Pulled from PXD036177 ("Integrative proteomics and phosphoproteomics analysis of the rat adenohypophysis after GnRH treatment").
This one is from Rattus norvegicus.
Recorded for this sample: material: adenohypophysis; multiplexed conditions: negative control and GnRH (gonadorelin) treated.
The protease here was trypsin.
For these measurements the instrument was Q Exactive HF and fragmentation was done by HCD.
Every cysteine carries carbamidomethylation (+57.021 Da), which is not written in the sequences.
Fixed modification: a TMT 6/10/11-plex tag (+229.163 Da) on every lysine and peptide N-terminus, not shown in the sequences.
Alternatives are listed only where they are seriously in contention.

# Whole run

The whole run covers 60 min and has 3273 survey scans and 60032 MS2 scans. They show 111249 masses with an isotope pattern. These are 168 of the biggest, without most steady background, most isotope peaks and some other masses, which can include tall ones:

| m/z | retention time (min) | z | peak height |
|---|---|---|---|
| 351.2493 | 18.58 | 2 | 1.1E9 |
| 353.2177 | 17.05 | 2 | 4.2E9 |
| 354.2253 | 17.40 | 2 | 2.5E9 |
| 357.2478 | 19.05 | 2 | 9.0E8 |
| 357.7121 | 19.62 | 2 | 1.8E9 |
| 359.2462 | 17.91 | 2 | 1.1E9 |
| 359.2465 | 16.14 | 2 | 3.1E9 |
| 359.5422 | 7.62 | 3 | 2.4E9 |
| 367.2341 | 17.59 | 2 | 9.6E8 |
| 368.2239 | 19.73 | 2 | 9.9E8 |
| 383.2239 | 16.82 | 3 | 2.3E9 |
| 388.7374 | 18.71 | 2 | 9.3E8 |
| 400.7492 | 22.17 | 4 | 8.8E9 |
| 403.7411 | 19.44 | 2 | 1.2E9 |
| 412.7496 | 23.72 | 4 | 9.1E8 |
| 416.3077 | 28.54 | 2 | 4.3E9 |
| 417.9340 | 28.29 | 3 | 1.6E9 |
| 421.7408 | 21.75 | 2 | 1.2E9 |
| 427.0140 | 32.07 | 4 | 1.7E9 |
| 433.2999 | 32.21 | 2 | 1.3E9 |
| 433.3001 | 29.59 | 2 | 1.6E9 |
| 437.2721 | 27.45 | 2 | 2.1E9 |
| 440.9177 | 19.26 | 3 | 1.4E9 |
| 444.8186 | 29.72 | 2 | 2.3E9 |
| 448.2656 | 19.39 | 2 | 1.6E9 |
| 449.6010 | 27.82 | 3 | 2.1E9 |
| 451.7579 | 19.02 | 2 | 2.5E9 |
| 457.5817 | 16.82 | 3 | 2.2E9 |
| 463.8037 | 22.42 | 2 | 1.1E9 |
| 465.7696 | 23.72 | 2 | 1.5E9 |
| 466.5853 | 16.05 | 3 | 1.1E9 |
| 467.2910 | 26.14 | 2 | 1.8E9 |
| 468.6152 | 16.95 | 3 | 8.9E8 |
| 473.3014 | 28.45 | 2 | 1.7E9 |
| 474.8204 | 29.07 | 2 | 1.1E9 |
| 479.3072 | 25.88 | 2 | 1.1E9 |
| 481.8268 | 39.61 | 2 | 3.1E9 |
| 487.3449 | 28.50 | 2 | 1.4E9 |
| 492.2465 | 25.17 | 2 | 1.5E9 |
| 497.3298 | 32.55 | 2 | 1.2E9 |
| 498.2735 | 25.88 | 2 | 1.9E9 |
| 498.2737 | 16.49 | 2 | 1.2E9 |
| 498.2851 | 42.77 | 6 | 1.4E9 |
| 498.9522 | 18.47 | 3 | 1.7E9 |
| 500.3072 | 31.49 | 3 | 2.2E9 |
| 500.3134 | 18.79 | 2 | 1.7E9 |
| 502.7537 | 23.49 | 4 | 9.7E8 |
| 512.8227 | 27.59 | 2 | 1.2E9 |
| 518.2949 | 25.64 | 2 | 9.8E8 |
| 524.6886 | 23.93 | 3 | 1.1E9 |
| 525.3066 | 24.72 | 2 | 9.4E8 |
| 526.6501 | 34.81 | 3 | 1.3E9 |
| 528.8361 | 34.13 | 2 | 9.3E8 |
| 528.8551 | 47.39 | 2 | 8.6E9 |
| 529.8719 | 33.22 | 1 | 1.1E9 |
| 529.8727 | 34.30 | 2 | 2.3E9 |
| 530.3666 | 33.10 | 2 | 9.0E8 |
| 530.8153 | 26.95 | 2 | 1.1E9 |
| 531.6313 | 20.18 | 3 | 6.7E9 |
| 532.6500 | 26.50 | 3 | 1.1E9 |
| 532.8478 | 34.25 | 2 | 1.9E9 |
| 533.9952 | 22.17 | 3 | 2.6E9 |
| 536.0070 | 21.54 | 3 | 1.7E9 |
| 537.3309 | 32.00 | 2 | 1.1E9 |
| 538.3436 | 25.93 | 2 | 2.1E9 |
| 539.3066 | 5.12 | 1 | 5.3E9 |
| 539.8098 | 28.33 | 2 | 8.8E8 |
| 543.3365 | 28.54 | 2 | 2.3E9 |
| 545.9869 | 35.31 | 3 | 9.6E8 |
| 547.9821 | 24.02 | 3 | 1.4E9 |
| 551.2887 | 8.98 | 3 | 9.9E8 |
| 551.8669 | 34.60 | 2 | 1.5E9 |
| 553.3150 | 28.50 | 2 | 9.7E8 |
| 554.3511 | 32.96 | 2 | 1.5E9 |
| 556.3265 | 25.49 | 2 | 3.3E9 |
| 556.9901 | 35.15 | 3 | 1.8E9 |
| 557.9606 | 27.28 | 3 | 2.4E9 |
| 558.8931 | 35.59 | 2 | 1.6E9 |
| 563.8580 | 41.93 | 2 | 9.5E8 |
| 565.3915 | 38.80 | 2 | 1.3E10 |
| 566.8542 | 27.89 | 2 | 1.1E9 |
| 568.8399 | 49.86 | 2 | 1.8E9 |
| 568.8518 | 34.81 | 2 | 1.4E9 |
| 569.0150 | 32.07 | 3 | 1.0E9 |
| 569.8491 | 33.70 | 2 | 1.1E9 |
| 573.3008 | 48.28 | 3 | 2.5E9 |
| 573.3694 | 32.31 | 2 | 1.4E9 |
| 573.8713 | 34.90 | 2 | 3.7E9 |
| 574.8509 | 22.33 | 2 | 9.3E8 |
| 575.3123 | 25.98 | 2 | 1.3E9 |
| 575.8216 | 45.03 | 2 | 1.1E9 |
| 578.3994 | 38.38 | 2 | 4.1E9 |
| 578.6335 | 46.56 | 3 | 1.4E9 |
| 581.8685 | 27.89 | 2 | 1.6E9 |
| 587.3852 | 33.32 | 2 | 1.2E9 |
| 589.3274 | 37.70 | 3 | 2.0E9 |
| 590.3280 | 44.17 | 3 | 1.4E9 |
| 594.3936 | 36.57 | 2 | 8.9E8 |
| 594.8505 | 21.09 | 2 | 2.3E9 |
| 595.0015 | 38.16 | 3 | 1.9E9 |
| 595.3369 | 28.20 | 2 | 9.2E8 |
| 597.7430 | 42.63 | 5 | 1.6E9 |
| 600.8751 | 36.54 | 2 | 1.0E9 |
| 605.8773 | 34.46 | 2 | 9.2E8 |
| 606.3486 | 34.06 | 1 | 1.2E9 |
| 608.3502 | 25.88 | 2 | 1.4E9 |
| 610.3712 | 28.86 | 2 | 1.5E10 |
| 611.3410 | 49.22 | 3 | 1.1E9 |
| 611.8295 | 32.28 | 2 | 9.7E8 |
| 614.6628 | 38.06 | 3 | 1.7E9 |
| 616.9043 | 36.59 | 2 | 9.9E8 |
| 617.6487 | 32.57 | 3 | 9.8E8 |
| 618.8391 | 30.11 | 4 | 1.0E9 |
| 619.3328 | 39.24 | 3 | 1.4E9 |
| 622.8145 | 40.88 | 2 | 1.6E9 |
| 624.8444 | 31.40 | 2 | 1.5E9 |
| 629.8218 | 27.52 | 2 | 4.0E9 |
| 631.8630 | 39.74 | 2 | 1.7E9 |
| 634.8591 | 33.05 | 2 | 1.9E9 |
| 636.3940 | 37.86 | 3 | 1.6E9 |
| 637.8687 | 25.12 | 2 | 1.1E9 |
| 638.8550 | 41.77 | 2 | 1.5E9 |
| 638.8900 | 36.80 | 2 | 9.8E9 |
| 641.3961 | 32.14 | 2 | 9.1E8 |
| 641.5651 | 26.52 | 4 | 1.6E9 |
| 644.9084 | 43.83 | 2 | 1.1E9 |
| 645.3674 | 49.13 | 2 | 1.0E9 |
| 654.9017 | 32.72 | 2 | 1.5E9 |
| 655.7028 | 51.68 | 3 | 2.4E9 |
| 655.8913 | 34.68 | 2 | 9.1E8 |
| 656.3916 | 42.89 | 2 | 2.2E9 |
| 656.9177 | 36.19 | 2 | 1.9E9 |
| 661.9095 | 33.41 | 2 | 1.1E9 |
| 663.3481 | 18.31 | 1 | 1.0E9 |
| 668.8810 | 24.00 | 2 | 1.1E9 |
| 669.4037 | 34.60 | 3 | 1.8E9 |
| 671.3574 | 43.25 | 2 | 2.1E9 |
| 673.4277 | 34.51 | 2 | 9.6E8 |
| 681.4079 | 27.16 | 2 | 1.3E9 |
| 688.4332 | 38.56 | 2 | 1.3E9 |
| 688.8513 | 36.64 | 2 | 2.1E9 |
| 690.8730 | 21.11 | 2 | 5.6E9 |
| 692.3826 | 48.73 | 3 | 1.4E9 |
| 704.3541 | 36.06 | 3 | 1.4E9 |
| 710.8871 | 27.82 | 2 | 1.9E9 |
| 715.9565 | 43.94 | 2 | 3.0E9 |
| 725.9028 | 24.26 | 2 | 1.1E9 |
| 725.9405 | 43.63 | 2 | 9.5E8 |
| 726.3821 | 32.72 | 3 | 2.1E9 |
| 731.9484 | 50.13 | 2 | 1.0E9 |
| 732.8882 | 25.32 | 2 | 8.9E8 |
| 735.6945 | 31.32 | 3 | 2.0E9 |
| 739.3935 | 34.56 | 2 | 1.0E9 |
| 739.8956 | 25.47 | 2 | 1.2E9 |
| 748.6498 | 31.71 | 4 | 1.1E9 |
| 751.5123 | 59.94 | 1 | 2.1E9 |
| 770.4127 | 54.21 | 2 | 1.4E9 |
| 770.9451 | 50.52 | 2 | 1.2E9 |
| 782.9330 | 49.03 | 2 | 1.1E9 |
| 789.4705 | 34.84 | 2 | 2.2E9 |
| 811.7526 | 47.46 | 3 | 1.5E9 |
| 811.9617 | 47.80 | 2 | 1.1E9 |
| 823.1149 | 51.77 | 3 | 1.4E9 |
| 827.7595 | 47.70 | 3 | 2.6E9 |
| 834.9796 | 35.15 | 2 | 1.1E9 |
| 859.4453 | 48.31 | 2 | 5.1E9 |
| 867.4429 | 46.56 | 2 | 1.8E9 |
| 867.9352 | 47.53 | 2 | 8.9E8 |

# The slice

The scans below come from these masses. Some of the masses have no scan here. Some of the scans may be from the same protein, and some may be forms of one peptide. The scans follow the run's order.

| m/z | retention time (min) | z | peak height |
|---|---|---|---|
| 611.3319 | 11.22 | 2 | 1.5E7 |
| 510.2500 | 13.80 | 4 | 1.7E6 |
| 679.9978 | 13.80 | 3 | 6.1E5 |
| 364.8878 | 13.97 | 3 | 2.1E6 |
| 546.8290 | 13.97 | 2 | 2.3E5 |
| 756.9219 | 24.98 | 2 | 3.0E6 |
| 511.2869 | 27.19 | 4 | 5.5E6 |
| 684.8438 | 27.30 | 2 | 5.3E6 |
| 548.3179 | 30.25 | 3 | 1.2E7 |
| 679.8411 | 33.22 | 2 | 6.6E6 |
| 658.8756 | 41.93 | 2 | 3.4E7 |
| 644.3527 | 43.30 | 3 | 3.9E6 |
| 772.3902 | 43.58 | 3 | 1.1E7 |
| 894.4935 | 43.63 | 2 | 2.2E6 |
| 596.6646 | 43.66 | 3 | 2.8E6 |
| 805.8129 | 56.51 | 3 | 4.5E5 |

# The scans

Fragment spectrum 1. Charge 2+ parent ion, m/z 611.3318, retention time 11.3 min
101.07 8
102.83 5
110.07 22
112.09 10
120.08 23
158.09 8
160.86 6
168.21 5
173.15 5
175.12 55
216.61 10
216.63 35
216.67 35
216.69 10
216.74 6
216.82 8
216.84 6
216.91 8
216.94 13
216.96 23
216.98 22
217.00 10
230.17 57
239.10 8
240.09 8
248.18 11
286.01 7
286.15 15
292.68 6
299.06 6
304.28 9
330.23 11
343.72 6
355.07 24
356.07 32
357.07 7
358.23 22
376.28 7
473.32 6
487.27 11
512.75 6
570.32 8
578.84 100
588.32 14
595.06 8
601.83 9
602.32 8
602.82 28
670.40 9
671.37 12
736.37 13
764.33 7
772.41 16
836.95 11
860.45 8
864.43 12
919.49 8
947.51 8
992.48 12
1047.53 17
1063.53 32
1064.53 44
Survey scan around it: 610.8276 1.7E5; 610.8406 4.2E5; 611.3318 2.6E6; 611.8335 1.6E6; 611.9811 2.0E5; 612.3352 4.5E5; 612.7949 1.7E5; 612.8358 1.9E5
Likeliest peptide: QQGQTFQR, 98%
What each peak is: y1 (175.12), y6 (736.37), y7 (864.43), b1 (358.23), b4 (671.37), b5 (772.41), b6 (919.49), b7 (1047.53), y1-NH3 (158.09), y2-NH3 (286.15), a1 (330.23), p-H2O^2 (602.32), p-NH3^2 (602.82), imm. Q (101.07), imm. R-NH3 (112.09), imm. F (120.08), intact tag (230.17)

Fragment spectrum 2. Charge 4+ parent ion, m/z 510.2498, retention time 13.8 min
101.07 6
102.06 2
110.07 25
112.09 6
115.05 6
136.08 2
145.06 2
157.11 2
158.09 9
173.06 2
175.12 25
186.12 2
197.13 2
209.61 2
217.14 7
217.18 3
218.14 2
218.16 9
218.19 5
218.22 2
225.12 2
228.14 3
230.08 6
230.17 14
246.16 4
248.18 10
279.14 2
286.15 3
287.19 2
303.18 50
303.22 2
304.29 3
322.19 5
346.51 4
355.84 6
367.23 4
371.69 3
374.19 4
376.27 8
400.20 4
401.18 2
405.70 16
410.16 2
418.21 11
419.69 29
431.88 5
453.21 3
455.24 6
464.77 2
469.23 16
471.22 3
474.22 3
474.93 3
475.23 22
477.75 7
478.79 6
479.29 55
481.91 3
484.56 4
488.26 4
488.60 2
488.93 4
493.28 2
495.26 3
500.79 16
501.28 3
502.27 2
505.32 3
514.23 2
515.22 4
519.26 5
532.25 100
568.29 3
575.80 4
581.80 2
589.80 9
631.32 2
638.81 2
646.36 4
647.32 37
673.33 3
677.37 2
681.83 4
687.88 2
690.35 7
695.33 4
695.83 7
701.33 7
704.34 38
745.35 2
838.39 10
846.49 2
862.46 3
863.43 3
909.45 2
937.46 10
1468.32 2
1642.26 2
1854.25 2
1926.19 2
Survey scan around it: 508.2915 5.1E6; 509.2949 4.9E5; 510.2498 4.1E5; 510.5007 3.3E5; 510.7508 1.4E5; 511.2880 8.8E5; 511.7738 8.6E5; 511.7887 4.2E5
Likeliest peptide: HSSCHVQLDNVGGDGAR, 99%
What each peak is: y1 (175.12), y2 (246.16), y3 (303.18), y4 (418.21), y4^2 (209.61), y5 (475.23), y6 (532.25), y7 (631.32), y8 (745.35), b1 (367.23), b4 (701.33), b5 (838.39), b5^2 (419.69), b6 (937.46), b6^2 (469.23), b7^3 (355.84), b8^2 (589.80), b9^2 (647.32), b9^3 (431.88), b10^2 (704.34), y1-H2O (157.11), y1-NH3 (158.09), y3-NH3 (286.15), y4-H2O (400.20), y4-NH3 (401.18), y6-H2O (514.23), y6-NH3 (515.22), b9-NH3^2 (638.81), b10-H2O^2 (695.33), b10-NH3^2 (695.83), a4 (673.33), a6 (909.45), int. GG (115.05), int. GD-CO (145.06), int. GD (173.06), int. VQ (228.14), int. DN (230.08), int. QLDN (471.22), imm. Q (101.07), imm. H (110.07), imm. R-NH3 (112.09), intact tag (230.17)

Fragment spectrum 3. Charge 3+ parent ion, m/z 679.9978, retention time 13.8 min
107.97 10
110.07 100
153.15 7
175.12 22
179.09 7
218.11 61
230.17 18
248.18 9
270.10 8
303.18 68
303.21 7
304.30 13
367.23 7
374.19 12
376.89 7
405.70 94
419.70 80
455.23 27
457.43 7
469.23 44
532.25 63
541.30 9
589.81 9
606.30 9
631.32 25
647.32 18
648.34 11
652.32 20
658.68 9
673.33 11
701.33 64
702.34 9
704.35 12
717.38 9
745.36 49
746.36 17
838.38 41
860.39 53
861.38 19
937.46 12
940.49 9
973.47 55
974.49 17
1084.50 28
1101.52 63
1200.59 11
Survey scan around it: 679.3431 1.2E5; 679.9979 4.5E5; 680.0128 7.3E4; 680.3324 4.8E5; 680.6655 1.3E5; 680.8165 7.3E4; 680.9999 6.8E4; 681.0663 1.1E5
The same neutral mass as scan 2, in a different charge state and at about the same time. The peaks in common include that scan's b8^2, b9^2, b10^2, y1, y3, y6, y7 and y8.
Likeliest peptide: HSSCHVQLDNVGGDGAR, 99%
What each peak is: y1 (175.12), y3 (303.18), y6 (532.25), y7 (631.32), y8 (745.36), y9 (860.39), y10 (973.47), y11 (1101.52), y12 (1200.59), b1 (367.23), b3 (541.30), b4 (701.33), b5 (838.38), b5^2 (419.70), b6 (937.46), b6^2 (469.23), b8^2 (589.81), b9^2 (647.32), b10^2 (704.35), y11-NH3 (1084.50), a4 (673.33), imm. H (110.07), intact tag (230.17)

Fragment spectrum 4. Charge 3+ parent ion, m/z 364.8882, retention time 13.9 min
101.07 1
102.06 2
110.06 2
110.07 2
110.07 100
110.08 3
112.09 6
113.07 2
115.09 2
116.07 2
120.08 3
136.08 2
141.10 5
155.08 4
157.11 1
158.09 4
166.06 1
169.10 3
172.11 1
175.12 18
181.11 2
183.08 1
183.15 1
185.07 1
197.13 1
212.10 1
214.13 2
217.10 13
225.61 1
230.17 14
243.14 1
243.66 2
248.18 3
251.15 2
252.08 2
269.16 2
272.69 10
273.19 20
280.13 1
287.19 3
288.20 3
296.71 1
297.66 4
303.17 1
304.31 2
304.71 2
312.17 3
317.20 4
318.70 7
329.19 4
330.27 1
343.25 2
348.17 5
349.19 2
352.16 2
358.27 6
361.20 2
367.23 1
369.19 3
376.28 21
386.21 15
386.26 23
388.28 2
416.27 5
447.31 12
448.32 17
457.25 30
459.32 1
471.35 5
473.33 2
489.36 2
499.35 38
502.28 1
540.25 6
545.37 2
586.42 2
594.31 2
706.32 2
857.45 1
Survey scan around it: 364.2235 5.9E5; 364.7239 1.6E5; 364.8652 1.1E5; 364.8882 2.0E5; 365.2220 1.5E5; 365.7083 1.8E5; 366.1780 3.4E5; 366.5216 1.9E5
Likeliest peptide: GVLHAGPGR, 99%
What each peak is: y1 (175.12), y3 (329.19), y4 (386.21), y5 (457.25), y6 (594.31), y6^2 (297.66), b1 (287.19), b2 (386.26), b3 (499.35), b4^2 (318.70), y1-H2O (157.11), y1-NH3 (158.09), y2-H2O (214.13), y3-NH3 (312.17), y4-NH3 (369.19), a2 (358.27), a3 (471.35), int. GP (155.08), int. GPG (212.10), int. LH (251.15), imm. H (110.07), imm. R-NH3 (112.09), intact tag (230.17)

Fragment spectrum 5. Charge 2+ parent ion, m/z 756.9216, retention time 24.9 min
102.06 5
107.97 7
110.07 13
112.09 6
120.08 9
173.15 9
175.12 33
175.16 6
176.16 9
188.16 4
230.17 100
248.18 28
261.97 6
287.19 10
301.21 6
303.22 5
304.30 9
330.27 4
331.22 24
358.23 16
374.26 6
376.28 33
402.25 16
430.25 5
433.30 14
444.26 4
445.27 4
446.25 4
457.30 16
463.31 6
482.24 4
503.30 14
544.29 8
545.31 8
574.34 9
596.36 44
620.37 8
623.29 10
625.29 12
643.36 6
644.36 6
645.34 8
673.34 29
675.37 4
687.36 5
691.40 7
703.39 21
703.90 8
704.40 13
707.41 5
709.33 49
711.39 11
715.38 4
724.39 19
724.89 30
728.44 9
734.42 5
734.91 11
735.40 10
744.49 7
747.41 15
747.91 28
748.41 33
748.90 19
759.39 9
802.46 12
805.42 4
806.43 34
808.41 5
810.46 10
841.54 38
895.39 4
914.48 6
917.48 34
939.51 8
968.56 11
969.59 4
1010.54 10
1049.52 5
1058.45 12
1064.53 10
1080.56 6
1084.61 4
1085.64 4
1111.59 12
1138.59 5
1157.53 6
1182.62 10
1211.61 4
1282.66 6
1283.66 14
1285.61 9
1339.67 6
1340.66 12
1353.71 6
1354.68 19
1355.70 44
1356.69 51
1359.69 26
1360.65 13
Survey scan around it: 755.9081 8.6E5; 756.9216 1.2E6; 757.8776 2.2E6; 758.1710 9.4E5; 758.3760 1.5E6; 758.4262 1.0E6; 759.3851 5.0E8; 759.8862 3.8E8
Likeliest peptide: TATAEVDYGK, 99%
What each peak is: y1 (376.28), y2 (433.30), y3 (596.36), y4 (711.39), y5 (810.46), y6 (939.51), y7 (1010.54), y8 (1111.59), y9 (1182.62), b1 (331.22), b2 (402.25), b3 (503.30), b4 (574.34), b5 (703.39), b6 (802.46), b7 (917.48), b8 (1080.56), a1 (303.22), a2 (374.26), p-H2O^2 (747.91), p-NH3^2 (748.41), imm. E (102.06), intact tag (230.17)

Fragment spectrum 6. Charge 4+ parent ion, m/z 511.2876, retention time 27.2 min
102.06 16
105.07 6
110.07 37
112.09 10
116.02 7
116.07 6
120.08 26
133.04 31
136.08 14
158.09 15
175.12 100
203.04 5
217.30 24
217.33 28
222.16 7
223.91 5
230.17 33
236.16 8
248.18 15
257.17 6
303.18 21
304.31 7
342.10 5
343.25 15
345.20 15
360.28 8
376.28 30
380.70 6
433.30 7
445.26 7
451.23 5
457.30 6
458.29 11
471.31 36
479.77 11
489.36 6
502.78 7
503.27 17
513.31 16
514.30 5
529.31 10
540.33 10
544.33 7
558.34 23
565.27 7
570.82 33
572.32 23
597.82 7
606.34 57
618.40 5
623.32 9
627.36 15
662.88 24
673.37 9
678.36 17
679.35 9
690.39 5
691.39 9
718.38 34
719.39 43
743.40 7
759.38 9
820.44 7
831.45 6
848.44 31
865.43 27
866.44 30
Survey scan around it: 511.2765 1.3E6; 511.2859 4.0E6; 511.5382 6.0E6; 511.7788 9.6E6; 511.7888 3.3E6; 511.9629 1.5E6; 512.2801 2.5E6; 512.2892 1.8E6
Likeliest peptide: LQSCLADKENLHR, 99%
What each peak is: y1 (175.12), y6^2 (513.31), y7^2 (570.82), y8^2 (606.34), y9^2 (662.88), b1 (343.25), b2 (471.31), b3 (558.34), b4 (718.38), b5 (831.45), y1-NH3 (158.09), y8-NH3^2 (597.82), b3-H2O (540.33), b9-H2O^2 (743.40), int. ADK (544.33), imm. E (102.06), imm. H (110.07), imm. R-NH3 (112.09), imm. C(cam) (133.04), intact tag (230.17)

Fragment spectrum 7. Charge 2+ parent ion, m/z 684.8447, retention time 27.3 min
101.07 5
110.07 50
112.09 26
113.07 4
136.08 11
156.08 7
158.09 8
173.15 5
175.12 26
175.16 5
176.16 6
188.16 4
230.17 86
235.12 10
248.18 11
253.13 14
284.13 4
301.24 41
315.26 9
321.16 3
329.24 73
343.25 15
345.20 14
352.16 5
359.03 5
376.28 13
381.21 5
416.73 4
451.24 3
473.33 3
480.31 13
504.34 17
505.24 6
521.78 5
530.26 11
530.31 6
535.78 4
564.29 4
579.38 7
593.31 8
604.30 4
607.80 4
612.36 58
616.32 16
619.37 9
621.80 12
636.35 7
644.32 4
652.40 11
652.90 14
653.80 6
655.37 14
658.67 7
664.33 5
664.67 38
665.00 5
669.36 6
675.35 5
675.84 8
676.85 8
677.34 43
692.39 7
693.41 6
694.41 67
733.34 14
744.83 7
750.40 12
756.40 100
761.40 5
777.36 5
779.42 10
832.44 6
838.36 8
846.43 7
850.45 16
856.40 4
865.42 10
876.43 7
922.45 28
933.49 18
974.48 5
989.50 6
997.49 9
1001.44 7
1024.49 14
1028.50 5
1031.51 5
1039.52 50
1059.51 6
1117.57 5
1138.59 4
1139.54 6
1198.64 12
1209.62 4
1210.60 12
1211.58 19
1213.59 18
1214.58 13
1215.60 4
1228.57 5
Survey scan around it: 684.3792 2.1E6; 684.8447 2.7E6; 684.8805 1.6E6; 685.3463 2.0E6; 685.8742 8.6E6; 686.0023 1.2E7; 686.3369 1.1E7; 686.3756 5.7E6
Likeliest peptide: DAGMQ[Deamidated]LQGYR, 80%
What each peak is: y1 (175.12), y5 (636.35), y9 (1024.49), b1 (345.20), b4 (604.30), b5 (733.34), b6 (846.43), b7 (974.48), b8 (1031.51), y1-NH3 (158.09), y2-NH3 (321.16), p-H2O^2 (675.84), imm. Q (101.07), imm. R-NH3 (112.09), imm. Y (136.08), intact tag (230.17)

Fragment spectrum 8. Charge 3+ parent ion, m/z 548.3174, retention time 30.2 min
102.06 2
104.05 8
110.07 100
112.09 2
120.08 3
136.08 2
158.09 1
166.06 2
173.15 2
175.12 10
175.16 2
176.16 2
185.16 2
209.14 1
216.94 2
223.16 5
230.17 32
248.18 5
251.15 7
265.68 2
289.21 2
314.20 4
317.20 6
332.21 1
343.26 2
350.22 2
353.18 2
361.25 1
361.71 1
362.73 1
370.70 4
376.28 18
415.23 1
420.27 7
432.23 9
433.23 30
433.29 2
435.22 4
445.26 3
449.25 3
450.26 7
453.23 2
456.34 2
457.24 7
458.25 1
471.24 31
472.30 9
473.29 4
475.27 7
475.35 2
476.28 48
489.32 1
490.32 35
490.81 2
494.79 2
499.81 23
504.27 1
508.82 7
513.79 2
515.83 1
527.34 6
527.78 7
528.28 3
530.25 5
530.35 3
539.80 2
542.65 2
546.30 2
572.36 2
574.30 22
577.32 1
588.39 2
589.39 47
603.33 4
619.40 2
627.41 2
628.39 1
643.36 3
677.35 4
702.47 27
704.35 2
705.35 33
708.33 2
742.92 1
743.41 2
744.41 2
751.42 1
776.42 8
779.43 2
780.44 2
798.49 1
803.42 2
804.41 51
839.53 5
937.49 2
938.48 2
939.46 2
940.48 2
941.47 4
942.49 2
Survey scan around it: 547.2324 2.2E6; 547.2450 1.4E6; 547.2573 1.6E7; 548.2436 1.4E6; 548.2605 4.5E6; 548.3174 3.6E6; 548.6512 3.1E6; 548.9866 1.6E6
Likeliest peptide: SQEMVHLVNK, 99%
What each peak is: y1 (376.28), y2 (490.32), y3 (589.39), y4 (702.47), y5 (839.53), y5^2 (420.27), b1 (317.20), b2 (445.26), b3 (574.30), b4 (705.35), b5 (804.41), b6 (941.47), b6^2 (471.24), b7^2 (527.78), b8^2 (577.32), y2-NH3 (473.29), y3-NH3 (572.36), a1 (289.21), a3 (546.30), a4 (677.35), a5 (776.42), p-NH3^3 (542.65), int. HL-CO (223.16), int. HL (251.15), int. VHL (350.22), imm. E (102.06), imm. M (104.05), imm. H (110.07), intact tag (230.17)

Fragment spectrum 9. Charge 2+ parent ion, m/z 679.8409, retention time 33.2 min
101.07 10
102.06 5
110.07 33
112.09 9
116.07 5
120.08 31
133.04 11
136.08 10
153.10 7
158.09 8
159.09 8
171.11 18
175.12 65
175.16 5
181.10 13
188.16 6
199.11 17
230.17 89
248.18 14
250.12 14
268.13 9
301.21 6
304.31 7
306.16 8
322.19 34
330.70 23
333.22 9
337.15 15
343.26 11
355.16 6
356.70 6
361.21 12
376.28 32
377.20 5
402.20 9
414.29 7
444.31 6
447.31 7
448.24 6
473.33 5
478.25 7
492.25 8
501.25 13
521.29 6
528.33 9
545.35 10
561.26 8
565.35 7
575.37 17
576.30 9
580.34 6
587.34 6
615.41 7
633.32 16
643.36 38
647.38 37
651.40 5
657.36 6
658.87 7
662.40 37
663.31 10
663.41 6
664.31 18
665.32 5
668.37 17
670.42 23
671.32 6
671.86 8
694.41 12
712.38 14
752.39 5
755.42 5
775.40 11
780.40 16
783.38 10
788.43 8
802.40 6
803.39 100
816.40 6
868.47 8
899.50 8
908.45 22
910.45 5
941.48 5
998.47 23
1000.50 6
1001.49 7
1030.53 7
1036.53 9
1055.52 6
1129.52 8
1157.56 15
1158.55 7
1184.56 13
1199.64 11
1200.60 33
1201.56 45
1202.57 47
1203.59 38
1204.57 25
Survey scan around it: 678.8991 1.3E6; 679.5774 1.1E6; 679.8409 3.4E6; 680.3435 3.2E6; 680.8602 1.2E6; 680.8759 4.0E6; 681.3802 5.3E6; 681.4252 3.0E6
Likeliest peptide: MSQGFQFER, 99%
What each peak is: y1 (175.12), y6 (783.38), y8 (998.47), b1 (361.21), b2 (448.24), b3 (576.30), b4 (633.32), b5 (780.40), b6 (908.45), b7 (1055.52), b8 (1184.56), y1-NH3 (158.09), a1 (333.22), a5 (752.39), p-NH3^2 (671.32), imm. Q (101.07), imm. E (102.06), imm. R-NH3 (112.09), imm. F (120.08), intact tag (230.17)

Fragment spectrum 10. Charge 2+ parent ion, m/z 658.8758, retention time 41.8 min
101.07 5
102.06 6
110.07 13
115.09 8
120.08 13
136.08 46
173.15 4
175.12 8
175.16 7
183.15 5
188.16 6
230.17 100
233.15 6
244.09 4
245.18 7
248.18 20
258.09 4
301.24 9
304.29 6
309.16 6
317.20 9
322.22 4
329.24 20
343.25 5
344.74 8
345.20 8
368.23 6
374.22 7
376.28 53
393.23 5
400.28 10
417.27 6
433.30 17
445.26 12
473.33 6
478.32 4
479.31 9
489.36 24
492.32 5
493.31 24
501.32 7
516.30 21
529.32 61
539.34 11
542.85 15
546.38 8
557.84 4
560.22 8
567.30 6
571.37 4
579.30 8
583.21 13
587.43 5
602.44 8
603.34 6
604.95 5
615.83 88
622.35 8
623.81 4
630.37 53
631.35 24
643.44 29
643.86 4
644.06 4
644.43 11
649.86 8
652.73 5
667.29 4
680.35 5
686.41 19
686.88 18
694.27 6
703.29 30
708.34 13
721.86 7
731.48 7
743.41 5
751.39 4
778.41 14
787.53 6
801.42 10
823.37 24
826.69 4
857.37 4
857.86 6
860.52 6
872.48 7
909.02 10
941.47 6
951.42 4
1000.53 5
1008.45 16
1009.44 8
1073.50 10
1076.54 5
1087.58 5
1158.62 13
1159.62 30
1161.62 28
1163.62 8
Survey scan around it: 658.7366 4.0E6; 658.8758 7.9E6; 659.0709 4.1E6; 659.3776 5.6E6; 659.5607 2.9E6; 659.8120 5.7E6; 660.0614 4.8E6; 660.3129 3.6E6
Likeliest peptide: SGAWFYK, 99%
What each peak is: y1 (376.28), y2 (539.34), y3 (686.41), y4 (872.48), y6 (1000.53), b1 (317.20), b2 (374.22), b3 (445.26), b5 (778.41), b6 (941.47), a3 (417.27), p-H2O^2 (649.86), imm. F (120.08), imm. Y (136.08), intact tag (230.17)

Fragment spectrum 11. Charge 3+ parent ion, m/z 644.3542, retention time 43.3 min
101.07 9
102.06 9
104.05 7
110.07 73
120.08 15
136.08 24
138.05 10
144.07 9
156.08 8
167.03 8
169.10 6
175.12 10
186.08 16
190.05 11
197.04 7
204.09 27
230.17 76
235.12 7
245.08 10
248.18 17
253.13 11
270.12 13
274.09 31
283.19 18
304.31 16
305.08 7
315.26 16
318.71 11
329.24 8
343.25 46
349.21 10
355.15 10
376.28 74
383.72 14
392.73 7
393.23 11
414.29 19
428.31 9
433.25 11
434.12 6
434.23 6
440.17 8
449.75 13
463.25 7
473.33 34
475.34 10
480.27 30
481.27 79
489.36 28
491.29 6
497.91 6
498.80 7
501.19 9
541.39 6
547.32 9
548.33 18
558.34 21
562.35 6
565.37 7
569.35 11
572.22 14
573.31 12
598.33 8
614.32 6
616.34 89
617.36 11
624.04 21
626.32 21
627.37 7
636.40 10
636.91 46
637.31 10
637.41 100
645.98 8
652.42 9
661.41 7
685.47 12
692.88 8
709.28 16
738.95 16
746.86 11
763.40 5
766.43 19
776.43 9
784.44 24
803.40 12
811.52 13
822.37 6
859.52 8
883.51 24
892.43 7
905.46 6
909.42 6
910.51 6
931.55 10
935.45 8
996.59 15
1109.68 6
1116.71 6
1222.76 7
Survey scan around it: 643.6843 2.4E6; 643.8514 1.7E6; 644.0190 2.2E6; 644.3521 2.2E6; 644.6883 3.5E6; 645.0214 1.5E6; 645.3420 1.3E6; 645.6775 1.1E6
Likeliest peptide: IPEQSVLLLHACAHN, 99%
What each peak is: y2 (270.12), y4 (501.19), y5 (572.22), y6 (709.28), y7 (822.37), y8 (935.45), b1 (343.25), b3 (569.35), b5 (784.44), b6 (883.51), b7 (996.59), b8 (1109.68), b9 (1222.76), b5-H2O (766.43), a1 (315.26), imm. Q (101.07), imm. E (102.06), imm. H (110.07), intact tag (230.17)

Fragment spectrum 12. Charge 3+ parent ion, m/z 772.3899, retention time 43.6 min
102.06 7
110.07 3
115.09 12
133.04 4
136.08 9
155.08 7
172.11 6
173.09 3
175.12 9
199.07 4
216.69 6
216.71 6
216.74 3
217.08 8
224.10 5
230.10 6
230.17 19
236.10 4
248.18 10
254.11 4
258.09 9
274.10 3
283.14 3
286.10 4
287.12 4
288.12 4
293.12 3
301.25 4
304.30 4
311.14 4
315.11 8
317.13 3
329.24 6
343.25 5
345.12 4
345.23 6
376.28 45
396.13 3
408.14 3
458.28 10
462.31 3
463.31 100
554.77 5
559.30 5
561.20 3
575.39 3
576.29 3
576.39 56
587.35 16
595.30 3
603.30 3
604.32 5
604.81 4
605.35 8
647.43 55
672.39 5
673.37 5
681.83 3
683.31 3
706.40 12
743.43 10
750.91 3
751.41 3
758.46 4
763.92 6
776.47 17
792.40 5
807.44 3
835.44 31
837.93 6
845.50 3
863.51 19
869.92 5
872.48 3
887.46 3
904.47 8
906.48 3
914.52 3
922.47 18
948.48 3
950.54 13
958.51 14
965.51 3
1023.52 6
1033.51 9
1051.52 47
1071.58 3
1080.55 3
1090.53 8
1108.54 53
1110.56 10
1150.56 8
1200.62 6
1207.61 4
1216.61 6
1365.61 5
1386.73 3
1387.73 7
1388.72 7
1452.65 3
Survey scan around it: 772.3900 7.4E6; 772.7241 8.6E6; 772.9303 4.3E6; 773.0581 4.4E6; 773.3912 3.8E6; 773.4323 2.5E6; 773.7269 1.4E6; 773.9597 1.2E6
Likeliest peptide: LDFTESEGPCSSEALSK, 99%
What each peak is: y1 (376.28), y2 (463.31), y3 (576.39), y4 (647.43), y5 (776.47), y6 (863.51), y7 (950.54), y8 (1110.56), y9 (1207.61), y9^2 (604.32), b1 (343.25), b2 (458.28), b3 (605.35), b4 (706.40), b5 (835.44), b6 (922.47), b7 (1051.52), b8 (1108.54), b10 (1365.61), b11 (1452.65), y5-H2O (758.46), y6-H2O (845.50), y9-H2O^2 (595.30), b6-H2O (904.47), b7-H2O (1033.51), b8-H2O (1090.53), a5 (807.44), a7 (1023.52), a8 (1080.55), int. GP (155.08), int. ES-H2O (199.07), int. ES (217.08), int. PC-CO (230.10), int. PC (258.09), int. SEG (274.10), int. SEA (288.12), int. GPC (315.11), int. PCS (345.12), int. PCSSE (561.20), imm. E (102.06), imm. C(cam) (133.04), intact tag (230.17)
Probable co-eluting peptide: VNTEIGDLEGLR/2 at m/z 772.93, with y1 (175.12), y3 (345.23), y5 (587.35), b4 (673.37), y8 (872.48), b7 (958.51)

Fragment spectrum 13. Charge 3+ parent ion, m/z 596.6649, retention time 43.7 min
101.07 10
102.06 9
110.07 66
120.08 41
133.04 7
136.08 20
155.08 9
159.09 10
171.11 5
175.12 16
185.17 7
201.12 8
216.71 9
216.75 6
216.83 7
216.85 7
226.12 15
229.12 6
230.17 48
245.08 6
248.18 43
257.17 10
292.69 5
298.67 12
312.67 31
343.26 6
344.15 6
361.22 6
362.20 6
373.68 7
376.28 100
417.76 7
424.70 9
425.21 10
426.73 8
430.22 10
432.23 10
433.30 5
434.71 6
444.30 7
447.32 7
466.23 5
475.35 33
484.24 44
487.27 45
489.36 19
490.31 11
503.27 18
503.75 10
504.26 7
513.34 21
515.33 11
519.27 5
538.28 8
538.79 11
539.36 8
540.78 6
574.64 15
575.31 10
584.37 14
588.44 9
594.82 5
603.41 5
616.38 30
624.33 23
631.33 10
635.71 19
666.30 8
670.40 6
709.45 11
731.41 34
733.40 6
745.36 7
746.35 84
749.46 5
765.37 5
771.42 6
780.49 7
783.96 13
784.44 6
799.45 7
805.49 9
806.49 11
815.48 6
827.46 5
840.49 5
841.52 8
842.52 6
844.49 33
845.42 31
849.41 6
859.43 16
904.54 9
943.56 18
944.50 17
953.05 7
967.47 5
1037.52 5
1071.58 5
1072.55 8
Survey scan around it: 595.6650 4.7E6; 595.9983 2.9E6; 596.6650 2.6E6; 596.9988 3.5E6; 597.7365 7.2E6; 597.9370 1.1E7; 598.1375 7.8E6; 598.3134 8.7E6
Likeliest peptide: GSEQDVVIDTGLGLR, 99%
What each peak is: y1 (175.12), y5 (515.33), y6 (616.38), y7 (731.41), y8 (844.49), y9 (943.56), b3 (503.27), b4 (631.33), b5 (746.35), b7 (944.50), y8-NH3 (827.46), imm. Q (101.07), imm. E (102.06), intact tag (230.17)

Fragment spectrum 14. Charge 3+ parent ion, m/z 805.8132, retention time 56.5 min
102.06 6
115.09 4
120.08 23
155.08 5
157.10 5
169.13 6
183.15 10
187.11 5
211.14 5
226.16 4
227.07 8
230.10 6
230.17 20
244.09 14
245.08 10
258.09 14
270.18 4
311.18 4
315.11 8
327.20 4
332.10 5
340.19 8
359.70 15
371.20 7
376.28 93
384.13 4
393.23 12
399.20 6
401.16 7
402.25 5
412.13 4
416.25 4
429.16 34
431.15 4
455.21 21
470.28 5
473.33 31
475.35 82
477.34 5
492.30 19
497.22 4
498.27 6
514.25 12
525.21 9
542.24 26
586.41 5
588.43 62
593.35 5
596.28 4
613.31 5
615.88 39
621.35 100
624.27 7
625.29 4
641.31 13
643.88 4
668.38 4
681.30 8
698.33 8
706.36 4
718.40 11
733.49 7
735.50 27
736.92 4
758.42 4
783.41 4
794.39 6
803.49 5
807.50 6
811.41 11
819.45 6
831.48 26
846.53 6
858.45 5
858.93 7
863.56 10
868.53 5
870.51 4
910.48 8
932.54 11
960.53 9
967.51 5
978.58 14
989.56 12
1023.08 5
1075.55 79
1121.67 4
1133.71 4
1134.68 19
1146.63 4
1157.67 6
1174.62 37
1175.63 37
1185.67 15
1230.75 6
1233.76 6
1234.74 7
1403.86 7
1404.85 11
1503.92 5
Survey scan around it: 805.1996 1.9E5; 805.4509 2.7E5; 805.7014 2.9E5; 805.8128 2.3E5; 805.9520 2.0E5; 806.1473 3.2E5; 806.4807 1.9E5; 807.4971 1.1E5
Likeliest peptide: ISEM[Oxidation]LLGPVPPGFVFLPK, 99%
What each peak is: y1 (376.28), y2 (473.33), y3 (586.41), y4 (733.49), y8 (1133.71), y9 (1230.75), y9^2 (615.88), b4 (706.36), b5 (819.45), b6 (932.54), b7 (989.56), b9 (1185.67), b9-CH4SO (1121.67), imm. E (102.06), imm. F (120.08), intact tag (230.17)

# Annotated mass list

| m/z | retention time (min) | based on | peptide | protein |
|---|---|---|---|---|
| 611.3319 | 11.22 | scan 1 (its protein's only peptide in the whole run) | QQGQTFQR | Pkn1 (rests on one peptide) |
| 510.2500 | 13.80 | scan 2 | HSSCHVQLDNVGGDGAR | Dus3l |
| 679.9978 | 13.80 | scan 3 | HSSCHVQLDNVGGDGAR | Dus3l |
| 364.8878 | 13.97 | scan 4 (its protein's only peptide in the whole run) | GVLHAGPGR | Dennd11 (rests on one peptide) |
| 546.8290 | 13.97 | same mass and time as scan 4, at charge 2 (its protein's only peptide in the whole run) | GVLHAGPGR | Dennd11 (rests on one peptide) |
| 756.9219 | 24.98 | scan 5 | TATAEVDYGK | Hoga1 |
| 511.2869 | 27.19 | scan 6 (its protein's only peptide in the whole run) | LQSCLADKENLHR | Tax1bp1 (rests on one peptide) |
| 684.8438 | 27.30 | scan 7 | DAGMQ[Deamidated]LQGYR (uncertain) | Got2, if the peptide is right |
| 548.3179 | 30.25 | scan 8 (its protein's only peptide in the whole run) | SQEMVHLVNK | Cd44 (rests on one peptide) |
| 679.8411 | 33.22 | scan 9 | MSQGFQFER | Eif4g3 |
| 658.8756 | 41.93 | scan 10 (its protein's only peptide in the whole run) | SGAWFYK | Rph3al (rests on one peptide) |
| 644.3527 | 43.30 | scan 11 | IPEQSVLLLHACAHN | Got2 |
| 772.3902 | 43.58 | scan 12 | LDFTESEGPCSSEALSK | Eif4g3 |
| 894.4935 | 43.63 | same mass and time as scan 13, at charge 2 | GSEQDVVIDTGLGLR | Mblac2 |
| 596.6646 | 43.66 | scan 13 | GSEQDVVIDTGLGLR | Mblac2 |
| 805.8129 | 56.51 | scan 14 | ISEM[Oxidation]LLGPVPPGFVFLPK | Dus3l |

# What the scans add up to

- Scans 2, 3 and 14: 2 peptides of tRNA-dihydrouridine(47) synthase [NAD(P)(+)]-like (Dus3l, Q3KRC5). These scans cover residues 248-264 and 616-633 of its 640 residues.
- Scans 9 and 12: 2 peptides of Eukaryotic translation initiation factor 4 gamma, 3 (Eif4g3, A0A8I6A378). These scans cover residues 733-741 and 1586-1602 of its 1769 residues.